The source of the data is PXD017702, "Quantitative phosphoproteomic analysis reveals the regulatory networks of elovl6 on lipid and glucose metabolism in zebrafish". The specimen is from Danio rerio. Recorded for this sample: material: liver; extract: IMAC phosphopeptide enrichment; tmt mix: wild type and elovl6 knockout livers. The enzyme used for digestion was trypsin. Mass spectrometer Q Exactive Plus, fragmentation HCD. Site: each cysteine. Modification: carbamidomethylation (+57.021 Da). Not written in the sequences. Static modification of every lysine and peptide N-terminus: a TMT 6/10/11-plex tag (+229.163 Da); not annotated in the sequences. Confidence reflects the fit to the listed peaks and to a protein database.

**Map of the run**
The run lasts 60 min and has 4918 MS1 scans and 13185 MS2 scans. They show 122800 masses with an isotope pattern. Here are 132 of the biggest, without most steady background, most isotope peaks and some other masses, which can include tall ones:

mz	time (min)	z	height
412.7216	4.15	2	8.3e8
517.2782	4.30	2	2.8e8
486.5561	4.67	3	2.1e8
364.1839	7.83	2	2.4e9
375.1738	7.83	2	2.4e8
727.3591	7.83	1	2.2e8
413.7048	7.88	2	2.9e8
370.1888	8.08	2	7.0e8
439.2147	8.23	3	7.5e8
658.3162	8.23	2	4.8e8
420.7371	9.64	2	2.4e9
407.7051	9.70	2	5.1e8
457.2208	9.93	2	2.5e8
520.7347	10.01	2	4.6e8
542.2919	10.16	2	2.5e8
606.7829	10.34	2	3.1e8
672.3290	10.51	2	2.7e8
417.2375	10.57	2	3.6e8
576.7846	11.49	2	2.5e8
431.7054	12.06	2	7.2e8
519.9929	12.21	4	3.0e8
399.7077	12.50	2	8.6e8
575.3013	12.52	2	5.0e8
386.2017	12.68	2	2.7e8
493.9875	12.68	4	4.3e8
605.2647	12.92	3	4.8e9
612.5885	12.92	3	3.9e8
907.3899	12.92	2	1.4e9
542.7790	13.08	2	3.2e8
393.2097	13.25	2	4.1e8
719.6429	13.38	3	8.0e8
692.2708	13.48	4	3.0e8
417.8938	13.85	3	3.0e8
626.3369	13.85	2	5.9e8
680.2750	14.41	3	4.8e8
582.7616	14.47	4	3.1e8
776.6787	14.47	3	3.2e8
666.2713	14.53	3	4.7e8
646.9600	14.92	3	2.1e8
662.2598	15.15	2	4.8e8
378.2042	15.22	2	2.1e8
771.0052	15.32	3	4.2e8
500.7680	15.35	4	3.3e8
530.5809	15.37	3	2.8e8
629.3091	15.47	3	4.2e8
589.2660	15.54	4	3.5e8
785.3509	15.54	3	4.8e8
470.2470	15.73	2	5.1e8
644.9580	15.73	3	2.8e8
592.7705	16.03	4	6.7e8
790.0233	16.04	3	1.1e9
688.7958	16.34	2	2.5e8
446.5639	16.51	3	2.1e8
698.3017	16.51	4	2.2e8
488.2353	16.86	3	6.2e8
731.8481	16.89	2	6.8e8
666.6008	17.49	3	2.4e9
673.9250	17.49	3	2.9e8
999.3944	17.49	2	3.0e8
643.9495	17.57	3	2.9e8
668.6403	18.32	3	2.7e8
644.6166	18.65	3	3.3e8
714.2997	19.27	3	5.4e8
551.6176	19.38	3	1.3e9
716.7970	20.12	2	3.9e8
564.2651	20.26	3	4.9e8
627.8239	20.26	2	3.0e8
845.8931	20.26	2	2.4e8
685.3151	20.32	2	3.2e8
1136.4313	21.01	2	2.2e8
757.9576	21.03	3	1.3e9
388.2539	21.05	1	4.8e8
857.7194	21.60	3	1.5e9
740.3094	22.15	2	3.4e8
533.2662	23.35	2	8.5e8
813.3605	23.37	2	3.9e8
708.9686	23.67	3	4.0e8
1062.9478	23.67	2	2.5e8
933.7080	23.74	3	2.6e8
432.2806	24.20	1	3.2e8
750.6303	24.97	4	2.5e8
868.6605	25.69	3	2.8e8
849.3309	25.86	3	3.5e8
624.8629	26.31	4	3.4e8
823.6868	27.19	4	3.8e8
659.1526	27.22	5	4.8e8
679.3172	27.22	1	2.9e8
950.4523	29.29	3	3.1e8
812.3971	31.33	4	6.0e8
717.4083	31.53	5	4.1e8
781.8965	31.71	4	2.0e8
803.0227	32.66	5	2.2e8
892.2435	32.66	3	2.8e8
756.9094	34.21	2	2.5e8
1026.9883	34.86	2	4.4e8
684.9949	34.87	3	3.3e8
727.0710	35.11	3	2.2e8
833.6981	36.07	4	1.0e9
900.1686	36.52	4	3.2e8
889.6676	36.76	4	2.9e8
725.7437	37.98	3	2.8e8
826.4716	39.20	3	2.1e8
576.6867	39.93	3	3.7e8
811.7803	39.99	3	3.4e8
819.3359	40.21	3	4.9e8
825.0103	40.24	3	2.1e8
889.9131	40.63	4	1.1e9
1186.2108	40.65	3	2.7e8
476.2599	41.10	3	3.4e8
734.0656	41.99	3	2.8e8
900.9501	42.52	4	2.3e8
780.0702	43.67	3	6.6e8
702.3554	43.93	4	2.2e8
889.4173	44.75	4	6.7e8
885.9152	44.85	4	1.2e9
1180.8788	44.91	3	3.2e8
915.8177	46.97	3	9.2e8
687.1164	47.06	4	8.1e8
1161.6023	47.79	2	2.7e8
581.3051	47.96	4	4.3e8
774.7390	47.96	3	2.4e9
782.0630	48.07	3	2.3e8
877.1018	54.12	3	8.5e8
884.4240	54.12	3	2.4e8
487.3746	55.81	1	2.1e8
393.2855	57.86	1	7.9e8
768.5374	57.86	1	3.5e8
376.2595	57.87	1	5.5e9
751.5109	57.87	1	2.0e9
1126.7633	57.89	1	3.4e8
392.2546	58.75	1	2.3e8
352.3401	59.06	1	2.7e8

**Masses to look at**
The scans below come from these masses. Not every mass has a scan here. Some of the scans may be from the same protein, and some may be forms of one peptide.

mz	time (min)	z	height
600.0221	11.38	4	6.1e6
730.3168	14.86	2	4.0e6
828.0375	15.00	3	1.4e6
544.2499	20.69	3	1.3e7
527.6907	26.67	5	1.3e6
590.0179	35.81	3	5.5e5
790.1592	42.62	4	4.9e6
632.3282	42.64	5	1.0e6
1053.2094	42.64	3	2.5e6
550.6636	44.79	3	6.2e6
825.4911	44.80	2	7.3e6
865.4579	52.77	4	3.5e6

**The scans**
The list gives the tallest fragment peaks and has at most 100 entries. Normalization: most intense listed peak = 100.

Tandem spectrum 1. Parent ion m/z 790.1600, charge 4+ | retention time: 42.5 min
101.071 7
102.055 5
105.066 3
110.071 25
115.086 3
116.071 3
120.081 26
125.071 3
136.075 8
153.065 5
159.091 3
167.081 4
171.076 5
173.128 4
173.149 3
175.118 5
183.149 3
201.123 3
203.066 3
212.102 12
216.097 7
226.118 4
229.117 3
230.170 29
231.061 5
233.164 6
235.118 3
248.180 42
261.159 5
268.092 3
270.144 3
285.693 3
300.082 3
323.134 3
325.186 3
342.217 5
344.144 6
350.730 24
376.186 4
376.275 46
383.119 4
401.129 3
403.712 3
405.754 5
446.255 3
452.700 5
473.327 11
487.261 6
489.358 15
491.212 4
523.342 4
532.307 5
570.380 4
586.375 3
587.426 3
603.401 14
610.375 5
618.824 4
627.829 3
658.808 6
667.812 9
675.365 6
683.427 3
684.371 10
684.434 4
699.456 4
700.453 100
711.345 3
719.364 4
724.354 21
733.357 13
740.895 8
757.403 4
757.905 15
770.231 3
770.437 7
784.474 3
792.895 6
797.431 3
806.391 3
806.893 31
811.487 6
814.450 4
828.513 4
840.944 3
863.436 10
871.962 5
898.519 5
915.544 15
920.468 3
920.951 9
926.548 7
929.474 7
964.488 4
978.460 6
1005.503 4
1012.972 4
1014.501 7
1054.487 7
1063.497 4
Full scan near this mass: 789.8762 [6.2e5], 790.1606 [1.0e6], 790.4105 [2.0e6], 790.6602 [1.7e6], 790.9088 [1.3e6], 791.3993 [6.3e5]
Proposed peptide: KYSSCS(ph)TIFIDDSTVSQPNLK, probability 35%; or KYSS(ph)CSTIFIDDSTVSQPNLK, probability 25%; or KYS(ph)SCSTIFIDDSTVSQPNLK, probability 25%; or KYSSCST(ph)IFIDDSTVSQPNLK, probability 10%
These differ only in where the modification sits.
Protein: Cyclin-Y-like protein 1 (ccnyl1, Q08CI4)
Peak labels for the leading candidate: 101.07 = immonium Q; 120.08 = immonium F; 136.08 = immonium Y; 173.13 = internal-TV-CO; 201.12 = internal-TV; 203.07 = internal-DS; 212.10 = internal-PN; 216.10 = internal-SQ; 226.12 = internal-QP; 229.12 = internal-ID; 230.17 = tag ion; 231.06 = internal-DD; 233.16 = internal-IF-CO; 261.16 = internal-IF; 325.19 = internal-PNL; 342.22 = y4-NH3^2+; 344.14 = internal-IDD; 350.73 = y4^2+; 376.19 = internal-FID; 376.28 = y1; 489.36 = y2; 491.21 = internal-FIDD; 586.38 = y3-NH3; 587.43 = b1; 603.40 = y3; 627.83 = b7-H3PO4^2+; 667.81 = b7-H2O^2+; 683.43 = y4-NH3; 684.37 = b8-H3PO4^2+; 700.45 = y4; 724.35 = b8-H2O^2+; 733.36 = b8^2+; 757.91 = b9-H3PO4^2+; 806.89 = b9^2+; 811.49 = y5-NH3; 814.45 = b10-H3PO4^2+; 828.51 = y5; 863.44 = b10^2+; 871.96 = b11-H3PO4^2+; 898.52 = y6-NH3; 915.54 = y6; 920.95 = b11^2+; 929.47 = b12-H3PO4^2+; 978.46 = b12^2+; 1012.97 = b13-H2O^2+; 1063.50 = b14-H2O^2+

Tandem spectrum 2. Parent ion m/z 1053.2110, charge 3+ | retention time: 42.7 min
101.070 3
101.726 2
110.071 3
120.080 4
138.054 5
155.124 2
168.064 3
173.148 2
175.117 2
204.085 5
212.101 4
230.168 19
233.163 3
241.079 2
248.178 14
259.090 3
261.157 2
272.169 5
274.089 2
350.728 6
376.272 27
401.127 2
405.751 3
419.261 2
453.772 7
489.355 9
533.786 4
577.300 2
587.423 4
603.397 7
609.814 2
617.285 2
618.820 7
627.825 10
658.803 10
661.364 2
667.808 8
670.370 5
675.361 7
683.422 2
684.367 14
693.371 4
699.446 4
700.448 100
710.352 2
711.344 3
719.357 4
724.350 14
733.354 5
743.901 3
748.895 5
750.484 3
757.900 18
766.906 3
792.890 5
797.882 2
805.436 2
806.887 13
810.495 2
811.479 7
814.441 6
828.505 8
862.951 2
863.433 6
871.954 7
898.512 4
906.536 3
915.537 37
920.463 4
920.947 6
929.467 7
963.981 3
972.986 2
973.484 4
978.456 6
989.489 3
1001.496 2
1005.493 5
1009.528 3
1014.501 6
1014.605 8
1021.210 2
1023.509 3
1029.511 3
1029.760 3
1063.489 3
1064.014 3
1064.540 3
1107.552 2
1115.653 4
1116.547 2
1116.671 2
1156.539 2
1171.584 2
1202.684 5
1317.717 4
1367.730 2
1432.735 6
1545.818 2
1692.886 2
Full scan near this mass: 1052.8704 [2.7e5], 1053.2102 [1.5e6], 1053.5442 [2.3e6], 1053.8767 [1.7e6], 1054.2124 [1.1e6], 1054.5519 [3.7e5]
Proposed peptide: KYSS(ph)CSTIFIDDSTVSQPNLK, probability 45%; or KYSS(ph)CSTIFLDDSTVSQPNLK, probability 45%; or KYS(ph)SCSTIFIDDSTVSQPNLK, probability 10%
Protein: Cyclin-Y-like protein 1 (ccnyl1, Q08CI4)
Peak labels for the leading candidate: 101.07 = immonium Q; 120.08 = immonium F; 212.10 = internal-PN; 230.17 = tag ion; 233.16 = internal-IF-CO; 261.16 = internal-IF; 350.73 = y4^2+; 376.27 = y1; 419.26 = b3^2+; 453.77 = b4-H3PO4^2+; 489.36 = y2; 533.79 = b5-H3PO4^2+; 577.30 = b6-H3PO4^2+; 587.42 = b1; 603.40 = y3; 617.29 = b6-H2O^2+; 627.83 = b7-H3PO4^2+; 667.81 = b7-H2O^2+; 683.42 = y4-NH3; 684.37 = b8-H3PO4^2+; 700.45 = y4; 724.35 = b8-H2O^2+; 733.35 = b8^2+; 750.48 = b2; 757.90 = b9-H3PO4^2+; 797.88 = b9-H2O^2+; 806.89 = b9^2+; 811.48 = y5-NH3; 814.44 = b10-H3PO4^2+; 828.51 = y5; 863.43 = b10^2+; 871.95 = b11-H3PO4^2+; 898.51 = y6-NH3; 906.54 = b4-H3PO4; 915.54 = y6; 920.95 = b11^2+; 929.47 = b12-H3PO4^2+; 972.99 = b13-H3PO4^2+; 973.48 = b13-H3PO4^2+ isotope; 978.46 = b12^2+; 1014.61 = y7; 1023.51 = b14-H3PO4^2+; 1063.49 = b14-H2O^2+; 1115.65 = y8; 1116.55 = b16-H3PO4^2+; 1156.54 = b16-H2O^2+; 1202.68 = y9; 1317.72 = y10; 1367.73 = b8-H3PO4; 1432.74 = y11; 1545.82 = y12; 1692.89 = y13

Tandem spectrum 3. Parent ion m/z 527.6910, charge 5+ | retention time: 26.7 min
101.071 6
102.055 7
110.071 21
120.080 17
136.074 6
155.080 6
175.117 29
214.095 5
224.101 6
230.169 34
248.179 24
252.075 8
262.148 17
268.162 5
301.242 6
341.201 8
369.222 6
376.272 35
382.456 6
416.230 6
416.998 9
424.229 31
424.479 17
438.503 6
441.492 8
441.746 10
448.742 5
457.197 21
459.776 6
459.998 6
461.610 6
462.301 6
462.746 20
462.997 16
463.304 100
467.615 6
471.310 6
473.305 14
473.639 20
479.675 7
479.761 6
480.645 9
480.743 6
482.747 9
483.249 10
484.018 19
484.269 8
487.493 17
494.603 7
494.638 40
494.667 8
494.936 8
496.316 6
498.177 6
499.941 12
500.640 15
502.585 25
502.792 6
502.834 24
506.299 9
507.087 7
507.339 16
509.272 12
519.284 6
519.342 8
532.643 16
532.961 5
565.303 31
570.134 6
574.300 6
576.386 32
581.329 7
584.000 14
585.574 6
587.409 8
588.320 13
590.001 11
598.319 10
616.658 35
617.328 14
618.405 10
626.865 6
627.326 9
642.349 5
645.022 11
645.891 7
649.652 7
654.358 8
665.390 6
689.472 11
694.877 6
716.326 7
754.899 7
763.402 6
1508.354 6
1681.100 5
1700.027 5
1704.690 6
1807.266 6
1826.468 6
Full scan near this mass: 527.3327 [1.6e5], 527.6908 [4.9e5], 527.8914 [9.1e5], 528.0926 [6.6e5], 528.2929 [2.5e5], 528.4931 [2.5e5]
Proposed peptide: RKS(ph)NHINHVS(ph)PGLLSK, probability 70%; or none of these, probability 30%
Protein: Cyclin-Y-like protein 1 (ccnyl1, Q08CI4), if the peptide is right
Peak labels: 110.07 = immonium H; 230.17 = tag ion; 268.16 = internal-PGL; 376.27 = y1; 416.23 = y9^3+; 463.30 = y2; 509.27 = b8^3+; 576.39 = y3; 645.89 = b7-H3PO4^2+; 689.47 = y4; 694.88 = b7^2+; 754.90 = b8-NH3^2+; 763.40 = b8^2+

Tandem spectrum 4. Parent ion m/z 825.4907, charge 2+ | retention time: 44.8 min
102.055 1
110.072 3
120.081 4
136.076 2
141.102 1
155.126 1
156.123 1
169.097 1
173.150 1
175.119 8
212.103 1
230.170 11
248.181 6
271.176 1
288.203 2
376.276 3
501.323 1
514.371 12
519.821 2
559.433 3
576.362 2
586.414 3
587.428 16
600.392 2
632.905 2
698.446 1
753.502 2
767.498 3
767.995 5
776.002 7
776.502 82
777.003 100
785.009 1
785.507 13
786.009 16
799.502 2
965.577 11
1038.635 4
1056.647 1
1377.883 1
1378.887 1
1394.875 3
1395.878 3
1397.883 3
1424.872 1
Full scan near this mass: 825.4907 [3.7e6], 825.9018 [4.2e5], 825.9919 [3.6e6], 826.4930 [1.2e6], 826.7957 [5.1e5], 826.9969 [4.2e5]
Proposed peptide: KPS(ph)LGDLILR, probability 99%
Protein: FHF complex subunit HOOK-interacting protein 1B (fhip1b, B0V207)
Peak labels: 175.12 = y1; 230.17 = tag ion; 271.18 = y2-NH3; 288.20 = y2; 514.37 = y4; 519.82 = b6-H3PO4^2+; 559.43 = a1; 576.36 = b7-H3PO4^2+; 587.43 = b1; 632.91 = b8-H3PO4^2+; 753.50 = b3-H3PO4; 776.50 = precursor-H3PO4^2+; 777.00 = precursor-H3PO4^2+ isotope; 799.50 = y7; 965.58 = y9-H3PO4; 1038.64 = b6-H3PO4; 1377.88 = b9-H3PO4; 1378.89 = b9-H3PO4 isotope

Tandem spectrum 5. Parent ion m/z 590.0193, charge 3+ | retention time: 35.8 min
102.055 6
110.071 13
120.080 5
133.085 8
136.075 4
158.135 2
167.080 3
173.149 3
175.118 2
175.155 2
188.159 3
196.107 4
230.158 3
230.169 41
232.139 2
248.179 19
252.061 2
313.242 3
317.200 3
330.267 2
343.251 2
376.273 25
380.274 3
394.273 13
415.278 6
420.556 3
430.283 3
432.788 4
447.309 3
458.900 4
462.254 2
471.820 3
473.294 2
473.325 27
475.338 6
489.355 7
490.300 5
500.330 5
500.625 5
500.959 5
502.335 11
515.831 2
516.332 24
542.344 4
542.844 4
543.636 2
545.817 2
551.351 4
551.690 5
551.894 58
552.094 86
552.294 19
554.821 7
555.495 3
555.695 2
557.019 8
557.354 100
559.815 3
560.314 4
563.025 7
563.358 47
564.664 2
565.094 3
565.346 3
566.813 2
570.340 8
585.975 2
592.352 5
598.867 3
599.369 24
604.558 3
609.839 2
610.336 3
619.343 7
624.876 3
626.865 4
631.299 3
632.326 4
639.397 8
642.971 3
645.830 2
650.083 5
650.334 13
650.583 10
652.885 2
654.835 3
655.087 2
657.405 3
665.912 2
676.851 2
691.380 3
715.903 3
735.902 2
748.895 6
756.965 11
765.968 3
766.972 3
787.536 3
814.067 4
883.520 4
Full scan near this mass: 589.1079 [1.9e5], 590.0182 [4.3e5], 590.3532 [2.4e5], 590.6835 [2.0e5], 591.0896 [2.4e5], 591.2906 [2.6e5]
Proposed peptide: SLKPFPS(ph)PK, probability 99%
Protein: Protein FAM83H (fam83h, Q1LVV0)
Peak labels: 120.08 = immonium F; 230.17 = tag ion; 317.20 = b1; 376.27 = y1; 394.27 = b3^2+; 430.28 = b2; 473.33 = y2; 516.33 = b5^2+; 542.34 = y3-H3PO4; 557.35 = precursor-H3PO4^3+; 599.37 = b7-H3PO4^2+; 639.40 = y4-H3PO4; 787.54 = b3; 883.52 = y6-H3PO4

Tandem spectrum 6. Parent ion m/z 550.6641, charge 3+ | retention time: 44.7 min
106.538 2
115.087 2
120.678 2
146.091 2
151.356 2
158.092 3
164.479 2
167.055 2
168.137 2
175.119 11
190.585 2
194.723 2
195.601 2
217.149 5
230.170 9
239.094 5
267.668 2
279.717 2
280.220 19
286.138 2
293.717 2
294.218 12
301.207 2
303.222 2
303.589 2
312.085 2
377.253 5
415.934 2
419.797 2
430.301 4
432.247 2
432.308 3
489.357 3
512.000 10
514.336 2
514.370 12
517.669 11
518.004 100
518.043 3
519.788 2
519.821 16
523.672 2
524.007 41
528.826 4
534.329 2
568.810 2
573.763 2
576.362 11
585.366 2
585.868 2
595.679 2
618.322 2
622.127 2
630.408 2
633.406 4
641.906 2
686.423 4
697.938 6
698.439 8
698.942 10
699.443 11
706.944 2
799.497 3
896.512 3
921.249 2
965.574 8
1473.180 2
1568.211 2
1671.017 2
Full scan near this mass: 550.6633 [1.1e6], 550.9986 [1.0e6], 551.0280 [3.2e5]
Same neutral mass as scan 4, in a different charge state and at about the same time. Shared peaks include that scan's y1, y4 and y7.
Proposed peptide: KPS(ph)LGDLILR, probability 99%
Protein: FHF complex subunit HOOK-interacting protein 1B (fhip1b, B0V207)
Peak labels: 158.09 = y1-NH3; 175.12 = y1; 230.17 = tag ion; 286.14 = internal-LGD; 294.22 = b1^2+; 377.25 = b3-H3PO4^2+; 514.37 = y4; 518.00 = precursor-H3PO4^3+; 519.82 = b6-H3PO4^2+; 568.81 = b6^2+; 576.36 = b7-H3PO4^2+; 686.42 = y6; 799.50 = y7; 965.57 = y9-H3PO4

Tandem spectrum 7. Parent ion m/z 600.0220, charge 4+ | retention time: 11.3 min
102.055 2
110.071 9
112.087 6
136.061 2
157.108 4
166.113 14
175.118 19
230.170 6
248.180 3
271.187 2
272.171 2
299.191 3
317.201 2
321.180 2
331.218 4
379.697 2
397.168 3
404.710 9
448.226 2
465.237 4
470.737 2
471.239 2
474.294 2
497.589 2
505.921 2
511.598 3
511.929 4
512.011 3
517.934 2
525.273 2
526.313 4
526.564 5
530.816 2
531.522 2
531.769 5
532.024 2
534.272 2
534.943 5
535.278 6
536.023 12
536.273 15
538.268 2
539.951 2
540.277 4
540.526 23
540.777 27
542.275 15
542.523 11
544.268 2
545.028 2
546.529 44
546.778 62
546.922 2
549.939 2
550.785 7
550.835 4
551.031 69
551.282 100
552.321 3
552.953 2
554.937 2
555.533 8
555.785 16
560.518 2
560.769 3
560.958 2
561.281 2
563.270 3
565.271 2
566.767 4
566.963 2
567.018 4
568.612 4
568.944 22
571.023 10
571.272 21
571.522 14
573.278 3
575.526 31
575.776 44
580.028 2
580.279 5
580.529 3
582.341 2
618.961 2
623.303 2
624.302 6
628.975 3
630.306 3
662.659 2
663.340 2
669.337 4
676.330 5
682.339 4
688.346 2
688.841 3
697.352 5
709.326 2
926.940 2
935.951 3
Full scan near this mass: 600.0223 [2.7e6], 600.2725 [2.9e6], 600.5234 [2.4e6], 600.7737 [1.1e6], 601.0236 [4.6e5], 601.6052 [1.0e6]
Proposed peptide: unassigned

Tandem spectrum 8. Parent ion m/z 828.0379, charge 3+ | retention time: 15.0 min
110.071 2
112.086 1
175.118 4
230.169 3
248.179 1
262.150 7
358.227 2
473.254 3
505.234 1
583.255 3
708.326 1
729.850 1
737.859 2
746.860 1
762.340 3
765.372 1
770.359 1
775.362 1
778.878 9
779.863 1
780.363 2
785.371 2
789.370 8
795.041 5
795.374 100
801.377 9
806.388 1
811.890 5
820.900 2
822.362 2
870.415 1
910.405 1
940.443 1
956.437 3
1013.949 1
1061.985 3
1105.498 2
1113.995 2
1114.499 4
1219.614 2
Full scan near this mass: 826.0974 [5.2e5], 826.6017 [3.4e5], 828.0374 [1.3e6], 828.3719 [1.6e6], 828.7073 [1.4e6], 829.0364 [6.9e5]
Proposed peptide: QDSSDCSRPLVHQAS(ph)NESR, probability 99%
Protein: Oxysterol-binding protein-related protein 3 isoform X1 (osbpl3b, A0AC58HI10)
Peak labels: 110.07 = immonium H; 112.09 = immonium R-NH3; 175.12 = y1; 230.17 = tag ion; 262.15 = y2; 358.23 = b1; 473.25 = b2; 505.23 = y4; 583.26 = b8^2+; 737.86 = b11^2+; 762.34 = b5; 795.37 = precursor-H3PO4^3+; 806.39 = b12^2+; 811.89 = y14-H3PO4^2+; 822.36 = precursor-NH3^3+; 870.42 = b13^2+; 910.41 = y8-H3PO4; 940.44 = b15-H3PO4^2+; 956.44 = y17-H3PO4^2+; 1013.95 = y18-H3PO4^2+; 1061.99 = b17-H3PO4^2+; 1105.50 = b18-H3PO4^2+; 1219.61 = y11-H3PO4

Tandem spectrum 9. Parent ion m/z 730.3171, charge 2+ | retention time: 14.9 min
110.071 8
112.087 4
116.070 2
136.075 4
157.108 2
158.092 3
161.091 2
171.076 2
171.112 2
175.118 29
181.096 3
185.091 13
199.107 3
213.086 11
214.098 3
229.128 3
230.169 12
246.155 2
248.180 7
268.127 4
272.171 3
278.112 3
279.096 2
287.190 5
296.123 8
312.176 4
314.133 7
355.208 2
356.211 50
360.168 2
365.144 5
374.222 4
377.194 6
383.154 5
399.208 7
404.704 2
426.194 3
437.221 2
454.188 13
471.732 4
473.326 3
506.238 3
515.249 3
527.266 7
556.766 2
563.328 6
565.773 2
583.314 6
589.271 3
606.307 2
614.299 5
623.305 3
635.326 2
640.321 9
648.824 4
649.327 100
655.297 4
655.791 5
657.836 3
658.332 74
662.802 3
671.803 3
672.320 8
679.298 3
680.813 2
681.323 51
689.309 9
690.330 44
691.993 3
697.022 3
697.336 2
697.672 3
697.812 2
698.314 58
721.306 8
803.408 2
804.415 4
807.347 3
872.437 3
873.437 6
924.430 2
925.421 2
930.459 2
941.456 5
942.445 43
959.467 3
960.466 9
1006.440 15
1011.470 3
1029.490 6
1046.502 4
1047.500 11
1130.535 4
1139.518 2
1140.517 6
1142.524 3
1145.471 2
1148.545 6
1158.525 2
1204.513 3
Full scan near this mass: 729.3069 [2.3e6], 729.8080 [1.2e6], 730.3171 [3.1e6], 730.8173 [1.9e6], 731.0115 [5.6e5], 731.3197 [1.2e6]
Proposed peptide: GS(ph)PQQM(ox)EMAR, probability 99%
Protein: Far upstream element-binding protein 3 isoform X1 (fubp3, A0AC58JIU8)
Peak labels: 112.09 = immonium R-NH3; 157.11 = y1-H2O; 158.09 = y1-NH3; 175.12 = y1; 229.13 = y2-NH3; 230.17 = tag ion; 246.16 = y2; 287.19 = b1; 356.21 = b2-H3PO4; 360.17 = y3-NH3; 377.19 = y3; 426.19 = a2; 454.19 = b2; 506.24 = y4; 589.27 = y5-CH4SO; 679.30 = b4; 681.32 = precursor-H3PO4^2+; 698.31 = precursor-CH4SO^2+; 721.31 = precursor-H2O^2+; 942.45 = y8-CH4SO; 1006.44 = y8

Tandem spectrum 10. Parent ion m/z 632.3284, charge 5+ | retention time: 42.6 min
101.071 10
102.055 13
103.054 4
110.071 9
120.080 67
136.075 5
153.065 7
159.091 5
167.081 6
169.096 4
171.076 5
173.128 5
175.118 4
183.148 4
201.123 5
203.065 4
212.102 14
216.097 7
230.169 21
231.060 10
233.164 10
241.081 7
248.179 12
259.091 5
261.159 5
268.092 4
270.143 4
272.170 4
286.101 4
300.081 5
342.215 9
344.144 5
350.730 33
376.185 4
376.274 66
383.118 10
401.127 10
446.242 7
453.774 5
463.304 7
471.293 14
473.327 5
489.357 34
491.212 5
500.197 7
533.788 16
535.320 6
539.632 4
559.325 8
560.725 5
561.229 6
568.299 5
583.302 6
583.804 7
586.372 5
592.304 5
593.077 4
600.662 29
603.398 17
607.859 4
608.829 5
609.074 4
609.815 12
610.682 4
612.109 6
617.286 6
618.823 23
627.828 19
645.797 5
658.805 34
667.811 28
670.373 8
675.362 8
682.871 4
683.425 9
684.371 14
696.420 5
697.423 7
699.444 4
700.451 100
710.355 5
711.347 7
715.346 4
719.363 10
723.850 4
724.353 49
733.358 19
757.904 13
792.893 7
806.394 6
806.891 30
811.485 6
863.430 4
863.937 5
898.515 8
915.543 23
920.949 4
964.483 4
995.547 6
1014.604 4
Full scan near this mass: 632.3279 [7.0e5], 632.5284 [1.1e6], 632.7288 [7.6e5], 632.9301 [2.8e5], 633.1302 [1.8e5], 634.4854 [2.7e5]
Proposed peptide: KYSS(ph)CSTIFIDDSTVSQPNLK, probability 55%; or KYS(ph)SCSTIFIDDSTVSQPNLK, probability 40%
These differ only in where the modification sits.
Protein: Cyclin-Y-like protein 1 (ccnyl1, Q08CI4)
Peak labels for the leading candidate: 101.07 = immonium Q; 120.08 = immonium F; 136.08 = immonium Y; 173.13 = internal-TV-CO; 201.12 = internal-TV; 203.07 = internal-DS; 212.10 = internal-PN; 216.10 = internal-SQ; 230.17 = tag ion; 231.06 = internal-DD; 233.16 = internal-IF-CO; 261.16 = internal-IF; 342.22 = y4-NH3^2+; 344.14 = internal-IDD; 350.73 = y4^2+; 376.19 = internal-FID; 376.27 = y1; 453.77 = b4-H3PO4^2+; 489.36 = y2; 491.21 = internal-FIDD; 533.79 = b5-H3PO4^2+; 586.37 = y3-NH3; 603.40 = y3; 617.29 = b6-H2O^2+; 627.83 = b7-H3PO4^2+; 667.81 = b7-H2O^2+; 683.43 = y4-NH3; 684.37 = b8-H3PO4^2+; 700.45 = y4; 724.35 = b8-H2O^2+; 733.36 = b8^2+; 757.90 = b9-H3PO4^2+; 806.89 = b9^2+; 811.49 = y5-NH3; 863.43 = b10^2+; 863.94 = b10^2+ isotope; 898.52 = y6-NH3; 915.54 = y6; 920.95 = b11^2+; 1014.60 = y7

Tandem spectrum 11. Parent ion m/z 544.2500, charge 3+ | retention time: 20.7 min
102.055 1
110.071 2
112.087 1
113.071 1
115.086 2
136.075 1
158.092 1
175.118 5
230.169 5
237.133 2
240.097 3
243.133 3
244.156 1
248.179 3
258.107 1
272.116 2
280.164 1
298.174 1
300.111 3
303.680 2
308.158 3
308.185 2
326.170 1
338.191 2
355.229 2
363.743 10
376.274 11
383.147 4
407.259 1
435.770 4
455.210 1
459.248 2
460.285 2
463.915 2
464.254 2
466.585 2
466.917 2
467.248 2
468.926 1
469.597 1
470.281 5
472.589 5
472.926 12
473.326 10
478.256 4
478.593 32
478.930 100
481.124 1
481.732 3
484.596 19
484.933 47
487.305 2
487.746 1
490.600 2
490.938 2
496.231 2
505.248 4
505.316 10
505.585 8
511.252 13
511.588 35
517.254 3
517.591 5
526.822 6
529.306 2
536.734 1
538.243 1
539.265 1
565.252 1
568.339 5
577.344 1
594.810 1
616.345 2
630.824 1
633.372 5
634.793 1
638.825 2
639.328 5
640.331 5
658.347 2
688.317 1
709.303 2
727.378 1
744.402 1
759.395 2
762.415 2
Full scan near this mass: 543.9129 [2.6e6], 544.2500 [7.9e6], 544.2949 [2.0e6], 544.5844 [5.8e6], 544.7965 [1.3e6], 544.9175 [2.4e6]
Proposed peptide: no confident match

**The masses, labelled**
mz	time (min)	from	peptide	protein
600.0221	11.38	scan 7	no label	-
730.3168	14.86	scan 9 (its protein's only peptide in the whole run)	GS(ph)PQQM(ox)EMAR	fubp3 (rests on one peptide)
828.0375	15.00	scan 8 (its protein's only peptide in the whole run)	QDSSDCSRPLVHQAS(ph)NESR	osbpl3b (rests on one peptide)
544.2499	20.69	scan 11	no label	-
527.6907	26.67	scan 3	RKS(ph)NHINHVS(ph)PGLLSK (uncertain)	ccnyl1, if the peptide is right
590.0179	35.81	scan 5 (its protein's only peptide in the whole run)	SLKPFPS(ph)PK	fam83h (rests on one peptide)
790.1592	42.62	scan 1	KYSSCS(ph)TIFIDDSTVSQPNLK (site uncertain)	ccnyl1
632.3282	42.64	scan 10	KYSS(ph)CSTIFIDDSTVSQPNLK (site uncertain)	ccnyl1
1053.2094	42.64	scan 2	KYSS(ph)CSTIFIDDSTVSQPNLK (site uncertain)	ccnyl1
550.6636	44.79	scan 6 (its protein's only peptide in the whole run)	KPS(ph)LGDLILR	fhip1b (rests on one peptide)
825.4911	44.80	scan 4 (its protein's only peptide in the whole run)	KPS(ph)LGDLILR	fhip1b (rests on one peptide)
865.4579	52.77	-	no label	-